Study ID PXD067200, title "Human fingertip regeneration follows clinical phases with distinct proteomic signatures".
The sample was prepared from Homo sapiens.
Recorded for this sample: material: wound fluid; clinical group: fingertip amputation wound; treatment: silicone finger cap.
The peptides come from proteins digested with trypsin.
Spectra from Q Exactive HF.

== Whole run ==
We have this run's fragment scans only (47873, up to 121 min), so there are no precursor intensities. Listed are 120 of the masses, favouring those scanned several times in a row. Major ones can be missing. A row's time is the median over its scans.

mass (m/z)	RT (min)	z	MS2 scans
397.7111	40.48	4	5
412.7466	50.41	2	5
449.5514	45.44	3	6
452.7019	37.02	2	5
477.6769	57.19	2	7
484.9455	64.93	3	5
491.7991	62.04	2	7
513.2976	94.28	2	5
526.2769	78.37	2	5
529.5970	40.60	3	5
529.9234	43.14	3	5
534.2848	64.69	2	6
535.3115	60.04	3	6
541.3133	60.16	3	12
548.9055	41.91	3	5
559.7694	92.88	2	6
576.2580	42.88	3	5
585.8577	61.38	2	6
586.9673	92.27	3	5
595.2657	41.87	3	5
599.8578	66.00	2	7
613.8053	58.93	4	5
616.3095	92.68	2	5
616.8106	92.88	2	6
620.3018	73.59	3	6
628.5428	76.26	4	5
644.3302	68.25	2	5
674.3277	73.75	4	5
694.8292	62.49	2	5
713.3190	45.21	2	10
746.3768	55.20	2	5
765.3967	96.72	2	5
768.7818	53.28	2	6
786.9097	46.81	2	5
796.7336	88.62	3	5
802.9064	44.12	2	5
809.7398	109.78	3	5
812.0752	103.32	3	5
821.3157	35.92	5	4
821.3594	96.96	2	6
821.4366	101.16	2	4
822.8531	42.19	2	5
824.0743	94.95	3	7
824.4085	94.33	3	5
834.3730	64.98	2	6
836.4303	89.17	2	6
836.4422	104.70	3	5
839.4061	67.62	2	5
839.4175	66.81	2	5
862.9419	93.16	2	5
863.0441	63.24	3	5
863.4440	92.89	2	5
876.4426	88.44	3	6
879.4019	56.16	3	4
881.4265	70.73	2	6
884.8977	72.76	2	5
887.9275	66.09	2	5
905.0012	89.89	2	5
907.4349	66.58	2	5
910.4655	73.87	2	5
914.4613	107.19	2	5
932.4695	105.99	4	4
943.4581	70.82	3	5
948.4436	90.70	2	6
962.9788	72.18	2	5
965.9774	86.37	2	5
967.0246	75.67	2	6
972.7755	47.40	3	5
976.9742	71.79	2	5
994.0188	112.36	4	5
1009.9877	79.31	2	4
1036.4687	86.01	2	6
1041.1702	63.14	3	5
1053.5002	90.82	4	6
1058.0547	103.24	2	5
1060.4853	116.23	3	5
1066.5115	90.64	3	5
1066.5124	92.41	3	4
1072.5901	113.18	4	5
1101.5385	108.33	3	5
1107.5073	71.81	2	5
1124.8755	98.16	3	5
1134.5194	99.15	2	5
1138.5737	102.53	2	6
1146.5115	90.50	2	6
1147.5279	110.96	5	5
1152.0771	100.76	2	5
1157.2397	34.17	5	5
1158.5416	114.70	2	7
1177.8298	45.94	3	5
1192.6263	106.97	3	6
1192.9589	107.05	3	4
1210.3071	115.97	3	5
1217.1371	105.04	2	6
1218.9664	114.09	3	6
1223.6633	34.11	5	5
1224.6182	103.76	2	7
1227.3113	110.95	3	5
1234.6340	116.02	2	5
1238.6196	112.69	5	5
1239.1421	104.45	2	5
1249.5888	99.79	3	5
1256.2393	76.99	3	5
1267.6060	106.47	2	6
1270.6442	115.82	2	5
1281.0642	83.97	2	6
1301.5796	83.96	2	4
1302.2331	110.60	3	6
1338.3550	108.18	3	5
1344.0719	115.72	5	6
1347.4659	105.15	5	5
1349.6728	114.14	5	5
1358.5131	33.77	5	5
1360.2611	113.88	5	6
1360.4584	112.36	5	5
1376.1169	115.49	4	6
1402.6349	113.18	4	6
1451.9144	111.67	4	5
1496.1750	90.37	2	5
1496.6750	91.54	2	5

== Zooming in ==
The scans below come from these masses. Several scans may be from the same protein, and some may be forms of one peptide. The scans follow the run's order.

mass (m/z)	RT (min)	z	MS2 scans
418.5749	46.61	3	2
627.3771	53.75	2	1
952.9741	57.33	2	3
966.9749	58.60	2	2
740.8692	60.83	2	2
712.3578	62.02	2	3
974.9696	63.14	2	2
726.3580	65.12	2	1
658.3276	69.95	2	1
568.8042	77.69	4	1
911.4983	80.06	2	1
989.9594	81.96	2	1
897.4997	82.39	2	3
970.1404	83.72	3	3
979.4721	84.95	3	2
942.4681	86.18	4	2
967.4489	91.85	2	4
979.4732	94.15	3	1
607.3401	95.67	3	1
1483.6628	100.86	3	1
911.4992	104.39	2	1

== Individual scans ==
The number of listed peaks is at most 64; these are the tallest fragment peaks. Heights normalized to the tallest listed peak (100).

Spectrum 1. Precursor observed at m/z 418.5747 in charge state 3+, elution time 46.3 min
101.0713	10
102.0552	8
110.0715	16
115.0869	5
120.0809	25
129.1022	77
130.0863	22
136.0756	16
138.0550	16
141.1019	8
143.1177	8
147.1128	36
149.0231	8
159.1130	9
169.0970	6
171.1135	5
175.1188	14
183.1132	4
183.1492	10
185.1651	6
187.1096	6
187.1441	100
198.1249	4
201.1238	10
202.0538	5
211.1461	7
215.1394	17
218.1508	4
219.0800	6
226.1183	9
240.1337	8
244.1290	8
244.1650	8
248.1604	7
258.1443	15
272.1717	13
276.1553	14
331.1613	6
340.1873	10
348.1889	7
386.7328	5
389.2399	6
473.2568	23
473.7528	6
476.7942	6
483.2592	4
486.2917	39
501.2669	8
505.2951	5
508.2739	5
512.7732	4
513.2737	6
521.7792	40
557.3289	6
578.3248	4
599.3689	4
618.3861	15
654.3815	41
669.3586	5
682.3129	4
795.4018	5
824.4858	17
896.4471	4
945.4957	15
Leading candidate: VSN(+0.98)KGLPAPIEK
Estimated probability: 0.98
Source protein: Immunoglobulin heavy constant gamma 2 (IGHG2, P01859)
Peak labels: 102.0552 (imm E) | 129.1022 (y1-H2O) | 130.0863 (y1-NH3) | 147.1128 (y1) | 159.1130 (a2) | 169.0970 (b2-H2O) | 187.1096 (b2) | 244.1290 (b5²⁺) | 258.1443 (y2-H2O) | 276.1553 (y2) | 331.1613 (int SN(+0.98)K) | 340.1873 (int PIE) | 389.2399 (y3) | 476.7942 (y9²⁺) | 486.2917 (y4) | 508.2739 (int PAPIE) | 557.3289 (y5) | 654.3815 (y6) | 824.4858 (y8)

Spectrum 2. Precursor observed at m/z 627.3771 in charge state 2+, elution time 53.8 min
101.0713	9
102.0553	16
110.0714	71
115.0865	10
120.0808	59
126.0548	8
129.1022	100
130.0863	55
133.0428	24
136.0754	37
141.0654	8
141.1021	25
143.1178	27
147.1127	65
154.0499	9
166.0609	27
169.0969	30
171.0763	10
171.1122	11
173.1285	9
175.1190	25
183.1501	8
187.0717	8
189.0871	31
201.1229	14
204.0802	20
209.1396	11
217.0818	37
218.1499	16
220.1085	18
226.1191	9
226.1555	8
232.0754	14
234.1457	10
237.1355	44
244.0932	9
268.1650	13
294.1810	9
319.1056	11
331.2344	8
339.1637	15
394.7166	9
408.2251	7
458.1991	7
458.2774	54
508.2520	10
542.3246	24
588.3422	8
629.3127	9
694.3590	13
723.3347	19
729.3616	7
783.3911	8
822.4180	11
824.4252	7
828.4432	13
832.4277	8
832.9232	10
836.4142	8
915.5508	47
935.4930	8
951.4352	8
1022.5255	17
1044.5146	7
Leading candidate: GLPAPIEKTISK
Estimated probability: 0.90
Source protein: Immunoglobulin heavy constant gamma 2 (IGHG2, P01859)
Peak labels: 102.0553 (imm E) | 129.1022 (y1-H2O) | 130.0863 (y1-NH3) | 143.1178 (a2) | 147.1127 (y1) | 171.1122 (b2) | 234.1457 (y2) | 268.1650 (b3) | 458.2774 (y8²⁺) | 542.3246 (y10²⁺) | 915.5508 (y8)

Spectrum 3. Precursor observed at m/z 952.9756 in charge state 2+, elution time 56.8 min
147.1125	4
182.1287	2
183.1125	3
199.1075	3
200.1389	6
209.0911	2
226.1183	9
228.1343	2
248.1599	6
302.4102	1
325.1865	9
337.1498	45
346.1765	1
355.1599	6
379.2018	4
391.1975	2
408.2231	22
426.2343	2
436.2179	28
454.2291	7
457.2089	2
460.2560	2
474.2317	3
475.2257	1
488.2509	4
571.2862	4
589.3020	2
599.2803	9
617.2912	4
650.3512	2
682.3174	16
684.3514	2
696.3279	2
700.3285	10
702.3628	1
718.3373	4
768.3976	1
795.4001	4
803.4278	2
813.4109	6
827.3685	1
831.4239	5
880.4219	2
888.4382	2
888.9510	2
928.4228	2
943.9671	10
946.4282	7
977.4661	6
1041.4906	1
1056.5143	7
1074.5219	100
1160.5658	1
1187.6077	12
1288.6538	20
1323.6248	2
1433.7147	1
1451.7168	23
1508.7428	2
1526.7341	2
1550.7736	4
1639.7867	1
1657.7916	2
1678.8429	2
Leading candidate: EPQVYTLPPSREEMTK
Estimated probability: 0.99
Source protein: Immunoglobulin heavy constant gamma 2 (IGHG2, P01859) (or a close relative)
Peak labels: 147.1125 (y1) | 199.1075 (a2) | 200.1389 (int QV-CO) | 209.0911 (b2-H2O) | 226.1183 (int PQ) | 228.1343 (int QV) | 248.1599 (y2) | 325.1865 (int PQV) | 337.1498 (b3-H2O) | 355.1599 (b3) | 379.2018 (y3) | 391.1975 (int QVY) | 426.2343 (a4) | 436.2179 (b4-H2O) | 454.2291 (b4) | 488.2509 (int PQVY) | 599.2803 (b5-H2O) | 617.2912 (b5) | 696.3279 (int PPSREE) | 700.3285 (b6-H2O) | 718.3373 (b6) | 803.4278 (a7) | 813.4109 (b7-H2O) | 831.4239 (b7) | 880.4219 (y7) | 943.9671 (precursor-H2O²⁺) | 977.4661 (y8) | 1056.5143 (y9-H2O) | 1074.5219 (y9) | 1187.6077 (y10) | 1288.6538 (y11) | 1433.7147 (y12-H2O) | 1451.7168 (y12) | 1508.7428 (b13-H2O) | 1526.7341 (b13) | 1550.7736 (y13) | 1639.7867 (b14-H2O) | 1657.7916 (b14) | 1678.8429 (y14)

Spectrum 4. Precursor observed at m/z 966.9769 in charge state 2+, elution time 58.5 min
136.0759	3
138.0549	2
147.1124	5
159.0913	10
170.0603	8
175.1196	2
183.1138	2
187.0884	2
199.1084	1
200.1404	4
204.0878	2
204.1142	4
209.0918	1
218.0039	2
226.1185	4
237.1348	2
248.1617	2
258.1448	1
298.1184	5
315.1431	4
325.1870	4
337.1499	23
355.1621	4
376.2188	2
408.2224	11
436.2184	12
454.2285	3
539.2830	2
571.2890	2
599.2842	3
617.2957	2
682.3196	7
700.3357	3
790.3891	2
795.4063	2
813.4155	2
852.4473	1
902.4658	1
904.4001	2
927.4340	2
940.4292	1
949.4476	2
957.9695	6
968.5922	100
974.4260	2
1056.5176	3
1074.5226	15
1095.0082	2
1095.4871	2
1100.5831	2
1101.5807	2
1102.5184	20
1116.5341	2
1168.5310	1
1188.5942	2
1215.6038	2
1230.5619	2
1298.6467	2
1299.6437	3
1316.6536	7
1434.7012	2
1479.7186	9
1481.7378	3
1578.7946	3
Compared with scan 3, the neutral mass is about 28.00 Da heavier. Recurring here: scan 3's b3, b4, b5, y1 and y2. Moved by the same mass: scan 3's y9 to 1102.5184, y10 to 1215.6038, y11 to 1316.6536, y12 to 1479.7186, y13 to 1578.7946.
Leading candidate: EPQVYTLPPS(+27.99)REEMTK
Estimated probability: 0.60
Not ruled out: EPQVYTLPPSREEMT(+27.99)K (confidence 0.20)
Source protein: Immunoglobulin heavy constant gamma 2 (IGHG2, P01859) (or a close relative), if the peptide is right
Peak labels under the best match: 136.0759 (imm Y) | 147.1124 (y1) | 199.1084 (a2) | 209.0918 (b2-H2O) | 248.1617 (y2) | 325.1870 (int PQV) | 337.1499 (b3-H2O) | 355.1621 (b3) | 436.2184 (b4-H2O) | 454.2285 (b4) | 599.2842 (b5-H2O) | 617.2957 (b5) | 700.3357 (b6-H2O) | 813.4155 (b7-H2O) | 902.4658 (y15²⁺) | 957.9695 (precursor-H2O²⁺) | 1102.5184 (y9) | 1215.6038 (y10) | 1298.6467 (y11-H2O) | 1299.6437 (y11-NH3) | 1316.6536 (y11) | 1479.7186 (y12) | 1578.7946 (y13)

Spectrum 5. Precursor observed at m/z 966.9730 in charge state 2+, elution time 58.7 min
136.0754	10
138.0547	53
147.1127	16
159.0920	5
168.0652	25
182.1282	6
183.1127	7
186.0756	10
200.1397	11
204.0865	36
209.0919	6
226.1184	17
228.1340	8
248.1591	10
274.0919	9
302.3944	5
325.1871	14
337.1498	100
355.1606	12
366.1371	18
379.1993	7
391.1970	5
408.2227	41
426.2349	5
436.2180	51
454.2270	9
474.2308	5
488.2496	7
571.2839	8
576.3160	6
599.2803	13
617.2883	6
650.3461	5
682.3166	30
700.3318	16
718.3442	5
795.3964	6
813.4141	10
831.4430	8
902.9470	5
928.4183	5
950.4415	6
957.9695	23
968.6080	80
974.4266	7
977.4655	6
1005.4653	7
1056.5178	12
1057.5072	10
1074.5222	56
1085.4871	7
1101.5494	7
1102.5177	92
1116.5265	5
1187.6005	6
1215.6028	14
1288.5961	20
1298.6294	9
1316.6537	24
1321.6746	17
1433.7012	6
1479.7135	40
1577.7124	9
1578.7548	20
Relative to scan 3, the neutral mass is about 27.99 Da heavier. Shared peaks include scan 3's b3, b4, b5, b6, y1, y2 and y3. Shifted by that mass: scan 3's y8 to 1005.4653, y9 to 1102.5177, y10 to 1215.6028, y11 to 1316.6537, y12 to 1479.7135.
Leading candidate: EPQVYTLPPS(+27.99)REEMTK
Estimated probability: 0.80
Source protein: Immunoglobulin heavy constant gamma 2 (IGHG2, P01859) (or a close relative), if the peptide is right
Peak labels: 136.0754 (imm Y) | 147.1127 (y1) | 200.1397 (int QV-CO) | 209.0919 (b2-H2O) | 226.1184 (int PQ) | 228.1340 (int QV) | 248.1591 (y2) | 325.1871 (int PQV) | 337.1498 (b3-H2O) | 355.1606 (b3) | 379.1993 (y3) | 391.1970 (int QVY) | 426.2349 (a4) | 436.2180 (b4-H2O) | 454.2270 (b4) | 488.2496 (int PQVY) | 599.2803 (b5-H2O) | 617.2883 (b5) | 700.3318 (b6-H2O) | 718.3442 (b6) | 813.4141 (b7-H2O) | 957.9695 (precursor-H2O²⁺) | 1005.4653 (y8) | 1085.4871 (y9-NH3) | 1102.5177 (y9) | 1215.6028 (y10) | 1298.6294 (y11-H2O) | 1316.6537 (y11) | 1479.7135 (y12) | 1578.7548 (y13)

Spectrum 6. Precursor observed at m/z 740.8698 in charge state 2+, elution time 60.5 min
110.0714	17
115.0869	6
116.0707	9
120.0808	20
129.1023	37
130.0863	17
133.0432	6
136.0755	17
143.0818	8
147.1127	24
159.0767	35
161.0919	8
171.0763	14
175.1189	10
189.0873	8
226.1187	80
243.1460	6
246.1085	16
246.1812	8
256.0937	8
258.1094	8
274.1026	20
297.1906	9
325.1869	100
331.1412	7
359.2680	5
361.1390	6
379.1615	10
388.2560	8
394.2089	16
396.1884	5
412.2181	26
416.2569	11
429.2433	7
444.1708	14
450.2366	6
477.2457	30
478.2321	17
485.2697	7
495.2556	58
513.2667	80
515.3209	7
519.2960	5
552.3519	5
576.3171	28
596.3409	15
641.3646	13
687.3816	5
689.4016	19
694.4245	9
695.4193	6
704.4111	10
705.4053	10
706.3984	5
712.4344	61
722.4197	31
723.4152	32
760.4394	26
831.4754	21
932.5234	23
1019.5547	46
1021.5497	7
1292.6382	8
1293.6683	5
Leading candidate: STSE(+57.02)STAALGC(+57.02)LVK
Estimated probability: 0.75
Source protein: Immunoglobulin heavy constant gamma 2 (IGHG2, P01859) (or a close relative), if the peptide is right
Peak labels: 129.1023 (y1-H2O) | 130.0863 (y1-NH3) | 133.0432 (imm C(cam)) | 147.1127 (y1) | 161.0919 (a2) | 171.0763 (b2-H2O) | 189.0873 (b2) | 246.1812 (y2) | 258.1094 (b3-H2O) | 331.1412 (int LGC(+57.02)) | 359.2680 (y3) | 444.1708 (b4-H2O) | 519.2960 (y4) | 576.3171 (y5) | 689.4016 (y6) | 760.4394 (y7) | 831.4754 (y8) | 932.5234 (y9) | 1019.5547 (y10)

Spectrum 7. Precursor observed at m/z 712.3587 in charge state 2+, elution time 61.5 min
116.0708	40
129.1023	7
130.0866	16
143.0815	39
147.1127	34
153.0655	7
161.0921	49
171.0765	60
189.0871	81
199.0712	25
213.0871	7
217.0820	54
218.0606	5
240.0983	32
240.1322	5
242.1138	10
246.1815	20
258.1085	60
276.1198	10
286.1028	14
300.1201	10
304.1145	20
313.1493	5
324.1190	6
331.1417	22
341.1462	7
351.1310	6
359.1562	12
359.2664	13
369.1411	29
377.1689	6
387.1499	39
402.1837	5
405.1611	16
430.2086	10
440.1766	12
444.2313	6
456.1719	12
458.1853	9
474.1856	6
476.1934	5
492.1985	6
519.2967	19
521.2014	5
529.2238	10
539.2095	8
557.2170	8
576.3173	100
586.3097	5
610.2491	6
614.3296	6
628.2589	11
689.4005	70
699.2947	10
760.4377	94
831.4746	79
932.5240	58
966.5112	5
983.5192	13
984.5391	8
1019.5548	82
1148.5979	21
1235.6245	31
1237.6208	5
Leading candidate: STSESTAALGC(+57.02)LVK
Estimated probability: 0.99
Source protein: Immunoglobulin heavy constant gamma 2 (IGHG2, P01859) (or a close relative)
Peak labels: 129.1023 (y1-H2O) | 130.0866 (y1-NH3) | 143.0815 (int AA) | 147.1127 (y1) | 161.0921 (a2) | 171.0765 (b2-H2O) | 189.0871 (b2) | 199.0712 (int SE-H2O) | 217.0820 (int SE) | 218.0606 (int GC(+57.02)) | 246.1815 (y2) | 258.1085 (b3-H2O) | 276.1198 (b3) | 286.1028 (int SES-H2O) | 304.1145 (int SES) | 331.1417 (int LGC(+57.02)) | 359.2664 (y3) | 377.1689 (a4) | 387.1499 (b4-H2O) | 402.1837 (int ALGC(+57.02)) | 405.1611 (b4) | 430.2086 (int GC(+57.02)LV) | 474.1856 (b5-H2O) | 492.1985 (b5) | 519.2967 (y4) | 576.3173 (y5) | 689.4005 (y6) | 760.4377 (y7) | 831.4746 (y8) | 932.5240 (y9) | 1019.5548 (y10) | 1148.5979 (y11) | 1235.6245 (y12)

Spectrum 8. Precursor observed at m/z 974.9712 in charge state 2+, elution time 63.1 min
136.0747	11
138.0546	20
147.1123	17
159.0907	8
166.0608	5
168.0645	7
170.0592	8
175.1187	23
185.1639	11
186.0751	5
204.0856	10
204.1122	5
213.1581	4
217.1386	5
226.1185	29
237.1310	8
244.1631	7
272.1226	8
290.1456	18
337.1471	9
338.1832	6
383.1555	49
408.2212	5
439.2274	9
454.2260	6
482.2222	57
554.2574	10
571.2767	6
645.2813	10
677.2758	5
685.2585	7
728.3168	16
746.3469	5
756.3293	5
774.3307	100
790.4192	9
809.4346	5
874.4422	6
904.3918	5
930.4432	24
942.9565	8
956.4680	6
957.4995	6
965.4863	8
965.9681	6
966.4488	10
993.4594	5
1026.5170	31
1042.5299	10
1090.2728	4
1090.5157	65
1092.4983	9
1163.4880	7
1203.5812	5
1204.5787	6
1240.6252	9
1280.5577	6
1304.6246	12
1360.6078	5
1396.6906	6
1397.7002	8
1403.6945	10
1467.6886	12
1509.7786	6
Leading candidate: (+27.99)-EPQVYTLPPSREEM(+15.99)TK
Estimated probability: 0.40
Source protein: Immunoglobulin heavy constant gamma 2 (IGHG2, P01859) (or a close relative), if the peptide is right
Peak labels: 136.0747 (imm Y) | 147.1123 (y1) | 383.1555 (b3) | 454.2260 (a4) | 482.2222 (b4) | 645.2813 (b5) | 728.3168 (b6-H2O) | 746.3469 (b6) | 956.4680 (b8) | 965.9681 (precursor-H2O²⁺) | 966.4488 (precursor-NH3²⁺) | 993.4594 (y8) | 1026.5170 (y9-CH4SO) | 1090.5157 (y9) | 1203.5812 (y10) | 1204.5787 (y10 M+1) | 1467.6886 (y12)

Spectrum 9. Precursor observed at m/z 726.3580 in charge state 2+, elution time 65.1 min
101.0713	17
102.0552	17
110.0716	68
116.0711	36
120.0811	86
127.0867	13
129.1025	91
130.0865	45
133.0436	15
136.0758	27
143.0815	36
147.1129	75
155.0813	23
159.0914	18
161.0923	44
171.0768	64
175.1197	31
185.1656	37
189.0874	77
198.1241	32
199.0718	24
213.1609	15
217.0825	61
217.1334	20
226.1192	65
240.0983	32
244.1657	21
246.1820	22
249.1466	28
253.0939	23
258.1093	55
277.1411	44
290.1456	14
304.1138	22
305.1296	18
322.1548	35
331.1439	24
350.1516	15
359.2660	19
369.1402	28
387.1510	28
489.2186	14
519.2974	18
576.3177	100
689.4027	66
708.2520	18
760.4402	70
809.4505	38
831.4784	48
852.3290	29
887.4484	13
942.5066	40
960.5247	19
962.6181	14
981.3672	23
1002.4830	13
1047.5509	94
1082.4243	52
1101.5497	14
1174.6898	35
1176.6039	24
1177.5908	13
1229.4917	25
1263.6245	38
Relative to scan 7, this peptide measures about 28.00 Da heavier. The peaks in common include that scan's y1, y2, y3, y4, y5, y6, y7 and y8. Moved by the same mass: that scan's y9 to 960.5247, y10 to 1047.5509, y11 to 1176.6039, y12 to 1263.6245.
Leading candidate: STSEST(+27.99)AALGC(+57.02)LVK
Estimated probability: 0.85
Not ruled out: STSES(+27.99)TAALGC(+57.02)LVK (confidence 0.05)
Source protein: Immunoglobulin heavy constant gamma 2 (IGHG2, P01859) (or a close relative)
Peak labels under the best match: 102.0552 (imm E) | 129.1025 (y1-H2O) | 130.0865 (y1-NH3) | 133.0436 (imm C(cam)) | 143.0815 (int AA) | 147.1129 (y1) | 161.0923 (a2) | 171.0768 (b2-H2O) | 185.1656 (int LV-CO) | 189.0874 (b2) | 199.0718 (int SE-H2O) | 213.1609 (int LV) | 217.0825 (int SE) | 246.1820 (y2) | 258.1093 (b3-H2O) | 304.1138 (int SES) | 331.1439 (int LGC(+57.02)) | 359.2660 (y3) | 387.1510 (b4-H2O) | 519.2974 (y4) | 576.3177 (y5) | 689.4027 (y6) | 760.4402 (y7) | 831.4784 (y8) | 942.5066 (y9-H2O) | 960.5247 (y9) | 1047.5509 (y10) | 1176.6039 (y11) | 1263.6245 (y12)

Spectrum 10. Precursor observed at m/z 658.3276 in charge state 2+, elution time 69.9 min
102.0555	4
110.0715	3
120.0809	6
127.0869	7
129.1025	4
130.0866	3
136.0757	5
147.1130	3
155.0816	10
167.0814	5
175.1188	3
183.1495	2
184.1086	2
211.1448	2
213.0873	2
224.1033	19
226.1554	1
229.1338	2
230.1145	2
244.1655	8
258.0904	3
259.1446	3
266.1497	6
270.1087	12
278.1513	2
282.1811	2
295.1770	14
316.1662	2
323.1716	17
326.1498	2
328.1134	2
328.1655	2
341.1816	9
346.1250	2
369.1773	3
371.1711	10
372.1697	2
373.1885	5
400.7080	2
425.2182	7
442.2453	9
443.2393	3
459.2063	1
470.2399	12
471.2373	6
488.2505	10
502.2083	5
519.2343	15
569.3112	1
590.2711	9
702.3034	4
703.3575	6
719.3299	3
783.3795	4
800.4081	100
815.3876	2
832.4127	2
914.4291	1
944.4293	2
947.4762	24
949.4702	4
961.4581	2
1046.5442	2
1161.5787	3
Leading candidate: GPS(+27.99)VFPLAPC(+57.02)SR
Estimated probability: 0.90
Source protein: Immunoglobulin heavy constant gamma 2 (IGHG2, P01859) (or a close relative)
Peak labels: 120.0809 (imm F) | 127.0869 (a2) | 155.0816 (b2) | 175.1188 (y1) | 183.1495 (int PL-CO) | 211.1448 (int PL) | 213.0873 (int PS(+27.99)) | 258.0904 (int PC(+57.02)) | 270.1087 (b3) | 282.1811 (int PLA) | 341.1816 (a4) | 369.1773 (b4) | 400.7080 (y7²⁺) | 502.2083 (y4-NH3) | 519.2343 (y4) | 590.2711 (y5) | 703.3575 (y6) | 783.3795 (y7-NH3) | 800.4081 (y7) | 947.4762 (y8) | 1046.5442 (y9) | 1161.5787 (y10)

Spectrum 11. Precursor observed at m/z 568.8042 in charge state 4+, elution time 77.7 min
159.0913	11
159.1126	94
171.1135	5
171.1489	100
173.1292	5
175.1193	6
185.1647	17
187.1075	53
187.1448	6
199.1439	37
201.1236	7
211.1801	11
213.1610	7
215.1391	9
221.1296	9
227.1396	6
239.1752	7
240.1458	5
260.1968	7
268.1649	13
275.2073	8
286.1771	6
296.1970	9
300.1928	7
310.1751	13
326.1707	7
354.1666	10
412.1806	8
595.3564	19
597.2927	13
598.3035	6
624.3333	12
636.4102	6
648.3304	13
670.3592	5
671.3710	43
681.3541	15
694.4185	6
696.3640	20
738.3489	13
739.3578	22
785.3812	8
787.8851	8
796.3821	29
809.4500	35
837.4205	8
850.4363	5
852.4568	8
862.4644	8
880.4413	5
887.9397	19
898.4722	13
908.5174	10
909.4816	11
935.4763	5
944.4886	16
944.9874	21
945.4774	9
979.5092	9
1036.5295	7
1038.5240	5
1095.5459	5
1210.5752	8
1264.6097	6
Leading candidate: VVSVLTVVHQDWLNGK(+58.01)EYK
Estimated probability: 0.55
Source protein: Immunoglobulin heavy constant gamma 2 (IGHG2, P01859), if the peptide is right
Peak labels: 159.0913 (imm W) | 171.1489 (a2) | 199.1439 (b2) | 268.1649 (b3-H2O) | 286.1771 (b3) | 300.1928 (int SVL) | 310.1751 (y2) | 738.3489 (y11²⁺) | 787.8851 (y12²⁺) | 796.3821 (y6) | 837.4205 (y13²⁺) | 887.9397 (y14²⁺) | 935.4763 (y15-H2O²⁺) | 944.4886 (y15²⁺) | 944.9874 (y15²⁺ M+1) | 1095.5459 (y8) | 1210.5752 (y9)

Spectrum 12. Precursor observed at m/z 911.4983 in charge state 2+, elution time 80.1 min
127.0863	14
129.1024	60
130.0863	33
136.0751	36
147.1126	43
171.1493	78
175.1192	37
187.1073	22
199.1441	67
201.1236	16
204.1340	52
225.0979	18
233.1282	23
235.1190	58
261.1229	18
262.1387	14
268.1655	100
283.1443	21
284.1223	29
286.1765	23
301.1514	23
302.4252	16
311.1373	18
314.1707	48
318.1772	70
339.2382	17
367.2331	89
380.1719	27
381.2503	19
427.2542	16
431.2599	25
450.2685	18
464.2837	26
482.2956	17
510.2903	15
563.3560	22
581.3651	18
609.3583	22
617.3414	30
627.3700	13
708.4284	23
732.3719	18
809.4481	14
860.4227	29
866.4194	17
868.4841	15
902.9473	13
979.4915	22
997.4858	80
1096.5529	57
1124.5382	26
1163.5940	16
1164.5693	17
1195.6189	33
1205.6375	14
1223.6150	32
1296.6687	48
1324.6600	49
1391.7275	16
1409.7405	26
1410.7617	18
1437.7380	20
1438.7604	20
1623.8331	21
Leading candidate: VVSVLT(+27.99)VVHQDWLNGK
Estimated probability: 0.85
Source protein: Immunoglobulin heavy constant gamma 2 (IGHG2, P01859)
Peak labels: 129.1024 (y1-H2O) | 130.0863 (y1-NH3) | 147.1126 (y1) | 171.1493 (a2) | 187.1073 (y2-NH3) | 199.1441 (b2) | 204.1340 (y2) | 268.1655 (b3-H2O) | 286.1765 (b3) | 301.1514 (y3-NH3) | 318.1772 (y3) | 367.2331 (b4-H2O) | 431.2599 (y4) | 609.3583 (b6-H2O) | 617.3414 (y5) | 627.3700 (b6) | 708.4284 (b7-H2O) | 732.3719 (y6) | 860.4227 (y7) | 997.4858 (y8) | 1096.5529 (y9) | 1195.6189 (y10) | 1205.6375 (b11) | 1324.6600 (y11) | 1391.7275 (b12) | 1437.7380 (y12) | 1623.8331 (y14)

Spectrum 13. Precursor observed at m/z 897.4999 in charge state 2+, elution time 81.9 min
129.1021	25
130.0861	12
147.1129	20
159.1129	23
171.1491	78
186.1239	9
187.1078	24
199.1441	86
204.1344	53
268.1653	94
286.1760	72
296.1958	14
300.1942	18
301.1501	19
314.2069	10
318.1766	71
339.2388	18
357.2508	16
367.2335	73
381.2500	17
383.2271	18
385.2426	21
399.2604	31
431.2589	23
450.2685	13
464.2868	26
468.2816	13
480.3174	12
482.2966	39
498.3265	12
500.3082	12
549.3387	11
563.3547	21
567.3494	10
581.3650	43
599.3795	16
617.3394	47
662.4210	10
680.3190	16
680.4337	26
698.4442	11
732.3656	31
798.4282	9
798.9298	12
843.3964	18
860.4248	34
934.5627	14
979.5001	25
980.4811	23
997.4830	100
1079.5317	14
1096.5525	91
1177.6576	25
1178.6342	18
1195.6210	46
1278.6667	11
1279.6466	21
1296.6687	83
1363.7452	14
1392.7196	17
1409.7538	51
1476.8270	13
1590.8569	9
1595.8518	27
Compared with scan 12, the neutral mass is about 28.00 Da lighter. Shared peaks include scan 12's y3, y4, y5, y6, y7, y8, y9 and y10. Moved by the same mass: scan 12's b6 to 599.3795, b11 to 1177.6576, b12 to 1363.7452, y11 to 1296.6687, y12 to 1409.7538.
Leading candidate: VVSVLTVVHQDWLNGK
Estimated probability: 0.99
Source protein: Immunoglobulin heavy constant gamma 2 (IGHG2, P01859)
Peak labels: 129.1021 (y1-H2O) | 130.0861 (y1-NH3) | 147.1129 (y1) | 171.1491 (a2) | 186.1239 (y2-H2O) | 187.1078 (y2-NH3) | 199.1441 (b2) | 204.1344 (y2) | 268.1653 (b3-H2O) | 286.1760 (b3) | 296.1958 (int VLT-H2O) | 300.1942 (int SVL) | 301.1501 (y3-NH3) | 314.2069 (int VLT) | 318.1766 (y3) | 357.2508 (a4) | 367.2335 (b4-H2O) | 385.2426 (b4) | 399.2604 (int VSVL) | 431.2589 (y4) | 480.3174 (b5-H2O) | 498.3265 (b5) | 581.3650 (b6-H2O) | 599.3795 (b6) | 617.3394 (y5) | 680.4337 (b7-H2O) | 698.4442 (b7) | 732.3656 (y6) | 798.4282 (y14²⁺) | 798.9298 (y14²⁺ M+1) | 843.3964 (y7-NH3) | 860.4248 (y7) | 934.5627 (b9) | 997.4830 (y8) | 1079.5317 (y9-NH3) | 1096.5525 (y9) | 1177.6576 (b11) | 1195.6210 (y10) | 1278.6667 (y11-H2O) | 1279.6466 (y11-NH3) | 1296.6687 (y11) | 1363.7452 (b12) | 1392.7196 (y12-NH3) | 1409.7538 (y12) | 1476.8270 (b13) | 1590.8569 (b14) | 1595.8518 (y14)

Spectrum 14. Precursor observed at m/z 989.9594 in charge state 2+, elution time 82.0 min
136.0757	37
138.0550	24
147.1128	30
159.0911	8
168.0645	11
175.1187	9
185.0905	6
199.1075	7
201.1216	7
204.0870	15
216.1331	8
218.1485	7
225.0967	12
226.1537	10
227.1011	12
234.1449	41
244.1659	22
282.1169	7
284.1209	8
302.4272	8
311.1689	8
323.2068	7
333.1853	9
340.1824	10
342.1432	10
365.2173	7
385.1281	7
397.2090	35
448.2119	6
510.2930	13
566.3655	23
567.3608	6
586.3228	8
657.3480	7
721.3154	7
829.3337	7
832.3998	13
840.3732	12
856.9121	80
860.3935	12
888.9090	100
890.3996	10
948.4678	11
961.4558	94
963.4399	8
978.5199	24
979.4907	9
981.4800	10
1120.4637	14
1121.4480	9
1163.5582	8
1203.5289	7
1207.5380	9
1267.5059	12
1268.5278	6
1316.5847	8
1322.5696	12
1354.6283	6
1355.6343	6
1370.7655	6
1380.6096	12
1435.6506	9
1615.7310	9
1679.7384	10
Leading candidate: TTPPM(+15.99)LDSD(+57.02)GSFFLYSK
Estimated probability: 0.35
Not ruled out: TTPPM(+15.99)LD(+57.02)SDGSFFLYSK (confidence 0.35)
Source protein: Immunoglobulin heavy constant gamma 2 (IGHG2, P01859) (or a close relative), if the peptide is right
Peak labels under the best match: 136.0757 (imm Y) | 147.1128 (y1) | 185.0905 (b2-H2O) | 216.1331 (y2-H2O) | 234.1449 (y2) | 397.2090 (b4) | 510.2930 (y4) | 657.3480 (y5) | 840.3732 (y14²⁺) | 856.9121 (y15-CH4SO²⁺) | 888.9090 (y15²⁺) | 948.4678 (y8) | 1322.5696 (b12) | 1435.6506 (y12) | 1679.7384 (y14)

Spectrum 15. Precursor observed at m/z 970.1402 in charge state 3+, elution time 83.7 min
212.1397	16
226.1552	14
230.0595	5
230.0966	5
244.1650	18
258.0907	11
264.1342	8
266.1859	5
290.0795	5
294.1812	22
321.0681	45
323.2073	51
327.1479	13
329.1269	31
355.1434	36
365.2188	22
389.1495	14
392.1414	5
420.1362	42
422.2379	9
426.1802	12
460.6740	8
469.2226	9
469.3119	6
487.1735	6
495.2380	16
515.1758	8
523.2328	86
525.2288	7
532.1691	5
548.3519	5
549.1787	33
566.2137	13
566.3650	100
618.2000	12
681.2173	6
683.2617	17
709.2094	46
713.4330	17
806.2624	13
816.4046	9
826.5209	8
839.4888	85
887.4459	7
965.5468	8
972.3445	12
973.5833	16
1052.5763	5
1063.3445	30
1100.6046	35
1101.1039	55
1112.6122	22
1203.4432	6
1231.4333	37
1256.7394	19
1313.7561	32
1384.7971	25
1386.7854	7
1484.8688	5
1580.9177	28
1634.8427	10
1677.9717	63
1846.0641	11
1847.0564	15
Leading candidate: C(+57.02)C(+57.02)VEC(+57.02)PPC(+57.02)PAPPVAGPSVFLFPPKPK
Estimated probability: 0.99
Source protein: Immunoglobulin heavy constant gamma 2 (IGHG2, P01859)
Peak labels: 226.1552 (y2-H2O) | 230.0966 (int C(+57.02)P-CO) | 244.1650 (y2) | 258.0907 (int C(+57.02)P) | 290.0795 (int EC(+57.02)) | 294.1812 (int PPV) | 321.0681 (b2) | 323.2073 (int PPK) | 329.1269 (int C(+57.02)PA) | 355.1434 (int C(+57.02)PP) | 365.2188 (int APPV) | 389.1495 (int C(+57.02)VE) | 392.1414 (a3) | 420.1362 (b3) | 422.2379 (int PPVAG) | 426.1802 (int PC(+57.02)PA) | 469.3119 (y4) | 515.1758 (int C(+57.02)PPC(+57.02)) | 523.2328 (int PPC(+57.02)PA) | 549.1787 (b4) | 566.3650 (y5) | 681.2173 (a5) | 709.2094 (b5) | 713.4330 (y6) | 806.2624 (b6) | 826.5209 (y7) | 839.4888 (y16²⁺) | 973.5833 (y8) | 1063.3445 (b8) | 1100.6046 (y21²⁺) | 1101.1039 (y21²⁺ M+1) | 1203.4432 (a10) | 1231.4333 (b10) | 1256.7394 (y11) | 1313.7561 (y12) | 1384.7971 (y13) | 1580.9177 (y15) | 1677.9717 (y16) | 1846.0641 (y18) | 1847.0564 (y18 M+1)

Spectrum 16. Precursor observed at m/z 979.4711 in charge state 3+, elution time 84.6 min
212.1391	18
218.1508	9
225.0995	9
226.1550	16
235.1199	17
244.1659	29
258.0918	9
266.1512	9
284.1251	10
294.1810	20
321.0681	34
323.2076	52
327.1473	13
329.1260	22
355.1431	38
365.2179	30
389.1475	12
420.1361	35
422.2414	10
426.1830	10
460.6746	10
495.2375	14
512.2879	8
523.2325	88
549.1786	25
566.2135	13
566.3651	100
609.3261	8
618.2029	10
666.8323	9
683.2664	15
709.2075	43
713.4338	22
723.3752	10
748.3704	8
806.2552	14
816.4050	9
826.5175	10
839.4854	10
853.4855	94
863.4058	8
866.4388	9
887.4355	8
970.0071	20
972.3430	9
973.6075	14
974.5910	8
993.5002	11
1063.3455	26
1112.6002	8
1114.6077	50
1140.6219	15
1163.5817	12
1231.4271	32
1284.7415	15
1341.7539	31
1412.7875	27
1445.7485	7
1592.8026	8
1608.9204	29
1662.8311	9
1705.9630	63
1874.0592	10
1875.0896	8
Against scan 15, this peptide measures about 27.99 Da heavier. The peaks in common include scan 15's b5, b6, b8, b10, y2, y5, y6 and y7. Moved by the same mass: that scan's y11 to 1284.7415, y12 to 1341.7539, y13 to 1412.7875, y15 to 1608.9204, y16 to 1705.9630.
Leading candidate: C(+57.02)C(+57.02)VEC(+57.02)PPC(+57.02)PAPPVAGPS(+27.99)VFLFPPKPK
Estimated probability: 0.85
Source protein: Immunoglobulin heavy constant gamma 2 (IGHG2, P01859)
Peak labels: 226.1550 (y2-H2O) | 244.1659 (y2) | 258.0918 (int C(+57.02)P) | 266.1512 (int PAP) | 294.1810 (int PPV) | 321.0681 (b2) | 323.2076 (int PPK) | 329.1260 (int C(+57.02)PA) | 355.1431 (int C(+57.02)PP) | 365.2179 (int APPV) | 389.1475 (int C(+57.02)VE) | 420.1361 (b3) | 422.2414 (int PPVAG) | 426.1830 (int PC(+57.02)PA) | 523.2325 (int PPC(+57.02)PA) | 549.1786 (b4) | 566.3651 (y5) | 709.2075 (b5) | 713.4338 (y6) | 806.2552 (b6) | 826.5175 (y7) | 853.4855 (y16²⁺) | 1063.3455 (b8) | 1114.6077 (y21²⁺) | 1231.4271 (b10) | 1284.7415 (y11) | 1341.7539 (y12) | 1412.7875 (y13) | 1608.9204 (y15) | 1705.9630 (y16) | 1874.0592 (y18)

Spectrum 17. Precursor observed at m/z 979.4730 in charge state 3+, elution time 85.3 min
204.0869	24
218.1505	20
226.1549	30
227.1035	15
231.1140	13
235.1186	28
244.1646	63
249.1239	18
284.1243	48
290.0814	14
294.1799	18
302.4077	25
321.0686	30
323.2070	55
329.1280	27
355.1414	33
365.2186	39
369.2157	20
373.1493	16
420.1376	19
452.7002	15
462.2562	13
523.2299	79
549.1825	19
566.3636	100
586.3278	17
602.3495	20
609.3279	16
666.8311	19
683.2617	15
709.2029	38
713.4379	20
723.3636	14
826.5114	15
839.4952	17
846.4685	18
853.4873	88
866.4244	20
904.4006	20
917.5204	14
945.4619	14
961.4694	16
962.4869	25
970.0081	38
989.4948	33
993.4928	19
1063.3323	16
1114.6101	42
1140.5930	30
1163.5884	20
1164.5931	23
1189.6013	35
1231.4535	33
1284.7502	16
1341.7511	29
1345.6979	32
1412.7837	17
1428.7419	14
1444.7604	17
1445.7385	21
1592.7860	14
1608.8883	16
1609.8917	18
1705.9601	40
The same precursor as scan 16. Shared peaks include scan 16's y7, y11, y12, y13, y15, y16, y16²⁺ and y21²⁺.
Leading candidate: C(+57.02)C(+57.02)VEC(+57.02)PPC(+57.02)PAPPVAGPS(+27.99)VFLFPPKPK
Estimated probability: 0.85
Source protein: Immunoglobulin heavy constant gamma 2 (IGHG2, P01859)
Peak labels: 226.1549 (y2-H2O) | 244.1646 (y2) | 294.1799 (int PPV) | 321.0686 (b2) | 323.2070 (int PPK) | 329.1280 (int C(+57.02)PA) | 355.1414 (int C(+57.02)PP) | 365.2186 (int APPV) | 420.1376 (b3) | 523.2299 (int PPC(+57.02)PA) | 549.1825 (b4) | 566.3636 (y5) | 709.2029 (b5) | 713.4379 (y6) | 826.5114 (y7) | 853.4873 (y16²⁺) | 1063.3323 (b8) | 1114.6101 (y21²⁺) | 1231.4535 (b10) | 1284.7502 (y11) | 1341.7511 (y12) | 1412.7837 (y13) | 1608.8883 (y15) | 1609.8917 (y15 M+1) | 1705.9601 (y16)

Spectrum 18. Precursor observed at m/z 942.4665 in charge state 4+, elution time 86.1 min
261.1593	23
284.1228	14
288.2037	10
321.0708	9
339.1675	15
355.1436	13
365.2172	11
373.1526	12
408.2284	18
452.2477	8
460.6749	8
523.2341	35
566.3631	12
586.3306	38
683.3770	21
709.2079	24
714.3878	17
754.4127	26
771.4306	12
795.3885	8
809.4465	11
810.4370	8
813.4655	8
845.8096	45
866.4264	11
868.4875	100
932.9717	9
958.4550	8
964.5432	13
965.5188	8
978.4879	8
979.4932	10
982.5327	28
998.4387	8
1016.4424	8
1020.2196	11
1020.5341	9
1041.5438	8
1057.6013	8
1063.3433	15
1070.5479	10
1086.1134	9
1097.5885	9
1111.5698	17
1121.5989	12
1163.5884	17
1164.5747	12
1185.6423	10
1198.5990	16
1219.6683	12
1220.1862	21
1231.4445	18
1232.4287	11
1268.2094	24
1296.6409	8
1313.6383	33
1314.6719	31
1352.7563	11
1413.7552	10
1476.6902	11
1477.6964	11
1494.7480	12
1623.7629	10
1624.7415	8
Leading candidate: no peptide assigned

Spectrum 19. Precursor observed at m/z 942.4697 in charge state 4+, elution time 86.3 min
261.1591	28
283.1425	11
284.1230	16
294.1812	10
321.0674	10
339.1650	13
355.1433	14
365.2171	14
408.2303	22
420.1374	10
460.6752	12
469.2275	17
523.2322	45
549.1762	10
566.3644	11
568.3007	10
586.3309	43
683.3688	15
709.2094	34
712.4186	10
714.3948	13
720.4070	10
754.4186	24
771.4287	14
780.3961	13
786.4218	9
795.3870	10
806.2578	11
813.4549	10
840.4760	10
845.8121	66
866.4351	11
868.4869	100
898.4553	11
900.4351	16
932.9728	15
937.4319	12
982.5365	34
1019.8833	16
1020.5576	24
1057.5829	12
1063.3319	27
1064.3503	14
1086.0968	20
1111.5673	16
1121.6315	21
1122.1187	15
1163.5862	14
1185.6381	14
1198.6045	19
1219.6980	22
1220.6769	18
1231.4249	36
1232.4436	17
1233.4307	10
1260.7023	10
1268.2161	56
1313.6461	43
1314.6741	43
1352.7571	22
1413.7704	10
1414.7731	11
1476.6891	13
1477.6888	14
Leading candidate: C(+57.02)C(+57.02)VEC(+57.02)PPC(+57.02)PAPPVAGPSVFLFPPKPK(+42.05)DTLMISR
Estimated probability: 0.20
Not ruled out: C(+57.02)C(+57.02)VEC(+57.02)PPC(+57.02)PAPPVAGPSVFLFPPK(+42.05)PKDTLMISR (confidence 0.15)
Source protein: Immunoglobulin heavy constant gamma 2 (IGHG2, P01859), if the peptide is right
Peak labels under the best match: 321.0674 (b2) | 420.1374 (b3) | 549.1762 (b4) | 709.2094 (b5) | 720.4070 (y6) | 806.2578 (b6) | 1063.3319 (b8) | 1122.1187 (y20²⁺) | 1231.4249 (b10) | 1352.7571 (y25²⁺)

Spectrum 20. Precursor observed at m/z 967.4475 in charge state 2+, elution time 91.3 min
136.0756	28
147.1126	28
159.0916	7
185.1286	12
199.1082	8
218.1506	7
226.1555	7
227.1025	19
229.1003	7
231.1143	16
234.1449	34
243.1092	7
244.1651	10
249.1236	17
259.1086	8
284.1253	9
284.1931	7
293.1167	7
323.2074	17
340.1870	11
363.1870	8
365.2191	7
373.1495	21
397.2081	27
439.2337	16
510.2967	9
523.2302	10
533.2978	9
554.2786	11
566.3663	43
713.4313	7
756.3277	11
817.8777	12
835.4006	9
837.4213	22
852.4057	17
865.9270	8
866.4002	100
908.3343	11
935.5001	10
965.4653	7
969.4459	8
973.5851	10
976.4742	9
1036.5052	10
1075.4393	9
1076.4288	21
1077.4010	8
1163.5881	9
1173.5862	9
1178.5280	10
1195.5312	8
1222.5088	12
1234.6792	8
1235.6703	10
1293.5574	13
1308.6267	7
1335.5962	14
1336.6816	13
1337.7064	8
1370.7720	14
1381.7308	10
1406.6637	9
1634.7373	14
Leading candidate: TTPPMLDSDGS(+27.99)FFLYSK
Estimated probability: 0.80
Source protein: Immunoglobulin heavy constant gamma 2 (IGHG2, P01859) (or a close relative), if the peptide is right
Peak labels: 136.0756 (imm Y) | 147.1126 (y1) | 234.1449 (y2) | 397.2081 (b4) | 439.2337 (int PPML) | 510.2967 (y4) | 817.8777 (y14²⁺) | 866.4002 (y15²⁺) | 976.4742 (y8) | 1178.5280 (y10) | 1293.5574 (y11) | 1406.6637 (y12) | 1634.7373 (y14)

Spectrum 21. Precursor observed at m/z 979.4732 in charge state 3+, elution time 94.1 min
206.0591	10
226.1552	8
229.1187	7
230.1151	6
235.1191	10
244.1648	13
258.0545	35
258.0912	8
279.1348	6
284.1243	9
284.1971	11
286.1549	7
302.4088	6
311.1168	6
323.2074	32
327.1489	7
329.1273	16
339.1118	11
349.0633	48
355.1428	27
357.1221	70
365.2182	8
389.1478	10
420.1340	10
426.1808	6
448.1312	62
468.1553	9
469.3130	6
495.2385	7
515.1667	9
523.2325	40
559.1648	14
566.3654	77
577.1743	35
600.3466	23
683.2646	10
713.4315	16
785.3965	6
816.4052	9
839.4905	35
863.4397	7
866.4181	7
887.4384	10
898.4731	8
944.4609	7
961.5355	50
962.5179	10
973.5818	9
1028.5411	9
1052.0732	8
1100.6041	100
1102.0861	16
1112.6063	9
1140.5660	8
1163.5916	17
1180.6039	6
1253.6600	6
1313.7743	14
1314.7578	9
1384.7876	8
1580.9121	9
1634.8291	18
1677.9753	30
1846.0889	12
The same precursor as scan 17, but 9 min later. A modification may sit on another residue here, which would move the fragments between the two sites. The peaks in common include scan 17's y2, y5 and y6.
Leading candidate: (+27.99)-C(+57.02)C(+57.02)VEC(+57.02)PPC(+57.02)PAPPVAGPSVFLFPPKPK
Estimated probability: 0.90
Source protein: Immunoglobulin heavy constant gamma 2 (IGHG2, P01859)
Peak labels: 226.1552 (y2-H2O) | 229.1187 (int VE) | 244.1648 (y2) | 258.0912 (int C(+57.02)P) | 323.2074 (int PPK) | 329.1273 (int C(+57.02)PA) | 349.0633 (b2) | 355.1428 (int C(+57.02)PP) | 365.2182 (int APPV) | 389.1478 (int C(+57.02)VE) | 420.1340 (a3) | 426.1808 (int PC(+57.02)PA) | 448.1312 (b3) | 469.3130 (y4) | 523.2325 (int PPC(+57.02)PA) | 559.1648 (b4-H2O) | 566.3654 (y5) | 577.1743 (b4) | 713.4315 (y6) | 839.4905 (y16²⁺) | 973.5818 (y8) | 1052.0732 (y20²⁺) | 1100.6041 (y21²⁺) | 1180.6039 (y22²⁺) | 1313.7743 (y12) | 1384.7876 (y13) | 1580.9121 (y15) | 1677.9753 (y16)

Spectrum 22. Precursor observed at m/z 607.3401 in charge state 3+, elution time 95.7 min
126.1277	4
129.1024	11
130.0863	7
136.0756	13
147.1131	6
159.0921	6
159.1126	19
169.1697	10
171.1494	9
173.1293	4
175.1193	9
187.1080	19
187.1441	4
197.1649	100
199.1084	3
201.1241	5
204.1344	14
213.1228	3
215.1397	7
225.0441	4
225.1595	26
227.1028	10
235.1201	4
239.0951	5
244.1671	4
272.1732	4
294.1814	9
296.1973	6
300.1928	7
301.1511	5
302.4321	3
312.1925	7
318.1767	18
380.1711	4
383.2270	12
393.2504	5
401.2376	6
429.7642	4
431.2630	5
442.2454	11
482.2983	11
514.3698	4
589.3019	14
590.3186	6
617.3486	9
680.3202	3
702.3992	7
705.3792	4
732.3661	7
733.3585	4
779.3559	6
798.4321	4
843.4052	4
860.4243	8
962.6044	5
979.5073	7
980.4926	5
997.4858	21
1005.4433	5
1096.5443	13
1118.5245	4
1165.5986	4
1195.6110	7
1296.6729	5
Relative to scan 13, the neutral mass is about 26.01 Da heavier. Shared peaks include that scan's y5, y6, y7, y8, y9, y10, y11 and y14²⁺. Shifted by that mass: that scan's b2 to 225.1595, b3 to 312.1925.
Leading candidate: (+26.02)-VVSVLTVVHQDWLNGK
Estimated probability: 0.85
Source protein: Immunoglobulin heavy constant gamma 2 (IGHG2, P01859)
Peak labels: 129.1024 (y1-H2O) | 130.0863 (y1-NH3) | 147.1131 (y1) | 159.0921 (imm W) | 173.1293 (int TV-CO) | 187.1080 (y2-NH3) | 187.1441 (int LT-CO) | 197.1649 (a2) | 201.1241 (int TV) | 204.1344 (y2) | 215.1397 (int LT) | 225.1595 (b2) | 294.1814 (b3-H2O) | 300.1928 (int SVL) | 301.1511 (y3-NH3) | 312.1925 (b3) | 318.1767 (y3) | 393.2504 (b4-H2O) | 401.2376 (int SVLT) | 431.2630 (y4) | 589.3019 (y10-H2O²⁺) | 617.3486 (y5) | 705.3792 (y12²⁺) | 732.3661 (y6) | 798.4321 (y14²⁺) | 843.4052 (y7-NH3) | 860.4243 (y7) | 997.4858 (y8) | 1096.5443 (y9) | 1195.6110 (y10) | 1296.6729 (y11)

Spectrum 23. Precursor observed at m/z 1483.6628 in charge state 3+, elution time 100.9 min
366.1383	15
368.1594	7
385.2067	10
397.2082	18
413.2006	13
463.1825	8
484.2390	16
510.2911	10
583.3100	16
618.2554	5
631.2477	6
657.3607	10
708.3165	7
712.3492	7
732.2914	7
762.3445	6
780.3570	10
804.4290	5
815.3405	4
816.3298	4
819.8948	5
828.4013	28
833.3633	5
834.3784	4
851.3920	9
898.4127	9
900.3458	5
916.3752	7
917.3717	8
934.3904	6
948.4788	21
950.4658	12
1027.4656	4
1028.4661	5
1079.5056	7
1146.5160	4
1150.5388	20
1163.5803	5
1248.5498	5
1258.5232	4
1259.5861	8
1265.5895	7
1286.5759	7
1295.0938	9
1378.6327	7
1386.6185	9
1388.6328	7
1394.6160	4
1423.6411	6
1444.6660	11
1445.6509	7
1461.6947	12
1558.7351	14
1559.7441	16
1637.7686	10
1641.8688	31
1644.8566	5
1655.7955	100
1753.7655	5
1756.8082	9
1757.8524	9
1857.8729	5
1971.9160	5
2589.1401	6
Leading candidate: GFYPSDISVEWESN(+0.98)GQPENNYKTTPPMLDSDGSFFLYSK isolated at M+1
Estimated probability: 0.55
Not ruled out: GFYPSDISVEWESNGQPENN(+0.98)YKTTPPMLDSDGSFFLYSK isolated at M+1 (confidence 0.15); GFYPSDISVEWESNGQPEN(+0.98)NYKTTPPMLDSDGSFFLYSK isolated at M+1 (confidence 0.10)
Source protein: Immunoglobulin heavy constant gamma 2 (IGHG2, P01859)
Peak labels under the best match: 368.1594 (b3) | 397.2082 (y3) | 510.2911 (y4) | 657.3607 (y5) | 762.3445 (b7-H2O) | 780.3570 (b7) | 804.4290 (y6) | 948.4788 (y8) | 1150.5388 (y10) | 1248.5498 (y11-NH3)

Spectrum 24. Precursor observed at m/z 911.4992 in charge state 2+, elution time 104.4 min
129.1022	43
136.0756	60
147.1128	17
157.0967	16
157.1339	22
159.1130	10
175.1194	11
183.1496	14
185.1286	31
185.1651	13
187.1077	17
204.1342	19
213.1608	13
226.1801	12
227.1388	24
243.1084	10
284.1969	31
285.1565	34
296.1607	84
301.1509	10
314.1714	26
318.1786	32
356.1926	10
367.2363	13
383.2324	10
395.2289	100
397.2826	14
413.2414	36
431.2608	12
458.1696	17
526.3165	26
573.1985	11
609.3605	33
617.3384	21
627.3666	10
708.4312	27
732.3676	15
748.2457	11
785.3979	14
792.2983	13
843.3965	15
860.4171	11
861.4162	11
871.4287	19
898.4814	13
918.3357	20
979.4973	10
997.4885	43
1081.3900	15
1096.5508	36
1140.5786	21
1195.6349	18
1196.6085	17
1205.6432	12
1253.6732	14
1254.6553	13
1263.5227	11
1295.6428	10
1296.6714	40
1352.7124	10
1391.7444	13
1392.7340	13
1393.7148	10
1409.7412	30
Same precursor as scan 12, but 24 min later. A modification may sit on another residue here, which would move the fragments between the two sites. The peaks in common include that scan's y3, y4, y5, y6, y7, y8, y9 and y10.
Leading candidate: (+27.99)-VVSVLTVVHQDWLNGK
Estimated probability: 0.90
Source protein: Immunoglobulin heavy constant gamma 2 (IGHG2, P01859)
Peak labels: 129.1022 (y1-H2O) | 147.1128 (y1) | 185.1651 (int VL-CO) | 187.1077 (y2-NH3) | 204.1342 (y2) | 213.1608 (int VL) | 227.1388 (b2) | 285.1565 (int LNG) | 296.1607 (b3-H2O) | 301.1509 (y3-NH3) | 314.1714 (b3) | 318.1786 (y3) | 395.2289 (b4-H2O) | 413.2414 (b4) | 431.2608 (y4) | 526.3165 (b5) | 609.3605 (b6-H2O) | 617.3384 (y5) | 627.3666 (b6) | 708.4312 (b7-H2O) | 732.3676 (y6) | 843.3965 (y7-NH3) | 860.4171 (y7) | 861.4162 (y7 M+1) | 997.4885 (y8) | 1096.5508 (y9) | 1195.6349 (y10) | 1205.6432 (b11) | 1296.6714 (y11) | 1391.7444 (b12) | 1392.7340 (y12-NH3) | 1409.7412 (y12)

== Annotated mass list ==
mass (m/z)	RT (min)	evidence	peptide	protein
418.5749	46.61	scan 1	VSN(+0.98)KGLPAPIEK	IGHG2
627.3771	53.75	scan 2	GLPAPIEKTISK	IGHG2
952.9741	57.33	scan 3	EPQVYTLPPSREEMTK	IGHG2 (or a close relative)
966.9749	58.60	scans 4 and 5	EPQVYTLPPS(+27.99)REEMTK (uncertain)	IGHG2 (or a close relative), if the peptide is right
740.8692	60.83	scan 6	STSE(+57.02)STAALGC(+57.02)LVK (uncertain)	IGHG2 (or a close relative), if the peptide is right
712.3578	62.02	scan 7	STSESTAALGC(+57.02)LVK	IGHG2 (or a close relative)
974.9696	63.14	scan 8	(+27.99)-EPQVYTLPPSREEM(+15.99)TK (only a guess)	IGHG2 (or a close relative), if the peptide is right
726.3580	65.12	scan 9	STSEST(+27.99)AALGC(+57.02)LVK (site uncertain)	IGHG2 (or a close relative)
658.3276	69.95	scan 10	GPS(+27.99)VFPLAPC(+57.02)SR	IGHG2 (or a close relative)
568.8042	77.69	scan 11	VVSVLTVVHQDWLNGK(+58.01)EYK (uncertain)	IGHG2, if the peptide is right
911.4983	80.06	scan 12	VVSVLT(+27.99)VVHQDWLNGK	IGHG2
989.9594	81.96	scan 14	TTPPM(+15.99)LDSD(+57.02)GSFFLYSK (only a guess)	IGHG2 (or a close relative), if the peptide is right
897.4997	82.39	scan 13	VVSVLTVVHQDWLNGK	IGHG2
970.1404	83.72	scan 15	C(+57.02)C(+57.02)VEC(+57.02)PPC(+57.02)PAPPVAGPSVFLFPPKPK	IGHG2
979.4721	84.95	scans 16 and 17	C(+57.02)C(+57.02)VEC(+57.02)PPC(+57.02)PAPPVAGPS(+27.99)VFLFPPKPK	IGHG2
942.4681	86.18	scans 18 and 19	C(+57.02)C(+57.02)VEC(+57.02)PPC(+57.02)PAPPVAGPSVFLFPPKPK(+42.05)DTLMISR (only a guess)	IGHG2, if the peptide is right
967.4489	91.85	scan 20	TTPPMLDSDGS(+27.99)FFLYSK (uncertain)	IGHG2 (or a close relative), if the peptide is right
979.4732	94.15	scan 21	(+27.99)-C(+57.02)C(+57.02)VEC(+57.02)PPC(+57.02)PAPPVAGPSVFLFPPKPK	IGHG2
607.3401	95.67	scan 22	(+26.02)-VVSVLTVVHQDWLNGK	IGHG2
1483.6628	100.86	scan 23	GFYPSDISVEWESN(+0.98)GQPENNYKTTPPMLDSDGSFFLYSK isolated at M+1 (uncertain)	IGHG2
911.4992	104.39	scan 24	(+27.99)-VVSVLTVVHQDWLNGK	IGHG2

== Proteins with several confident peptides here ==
- Scans 1, 2, 3, 7, 9, 10, 12, 13, 15, 16, 17, 21, 22, 23 and 24: 8 peptides of Immunoglobulin heavy constant gamma 2 (IGHG2, P01859). These scans cover residues 5-30, 102-127, 181-196, 202-217, 224-239 and 250-288 of its 395 residues. 3 of the peptides could also come from a close relative. Scans 4, 5, 6, 8, 11, 14, 19 and 20 may belong here too.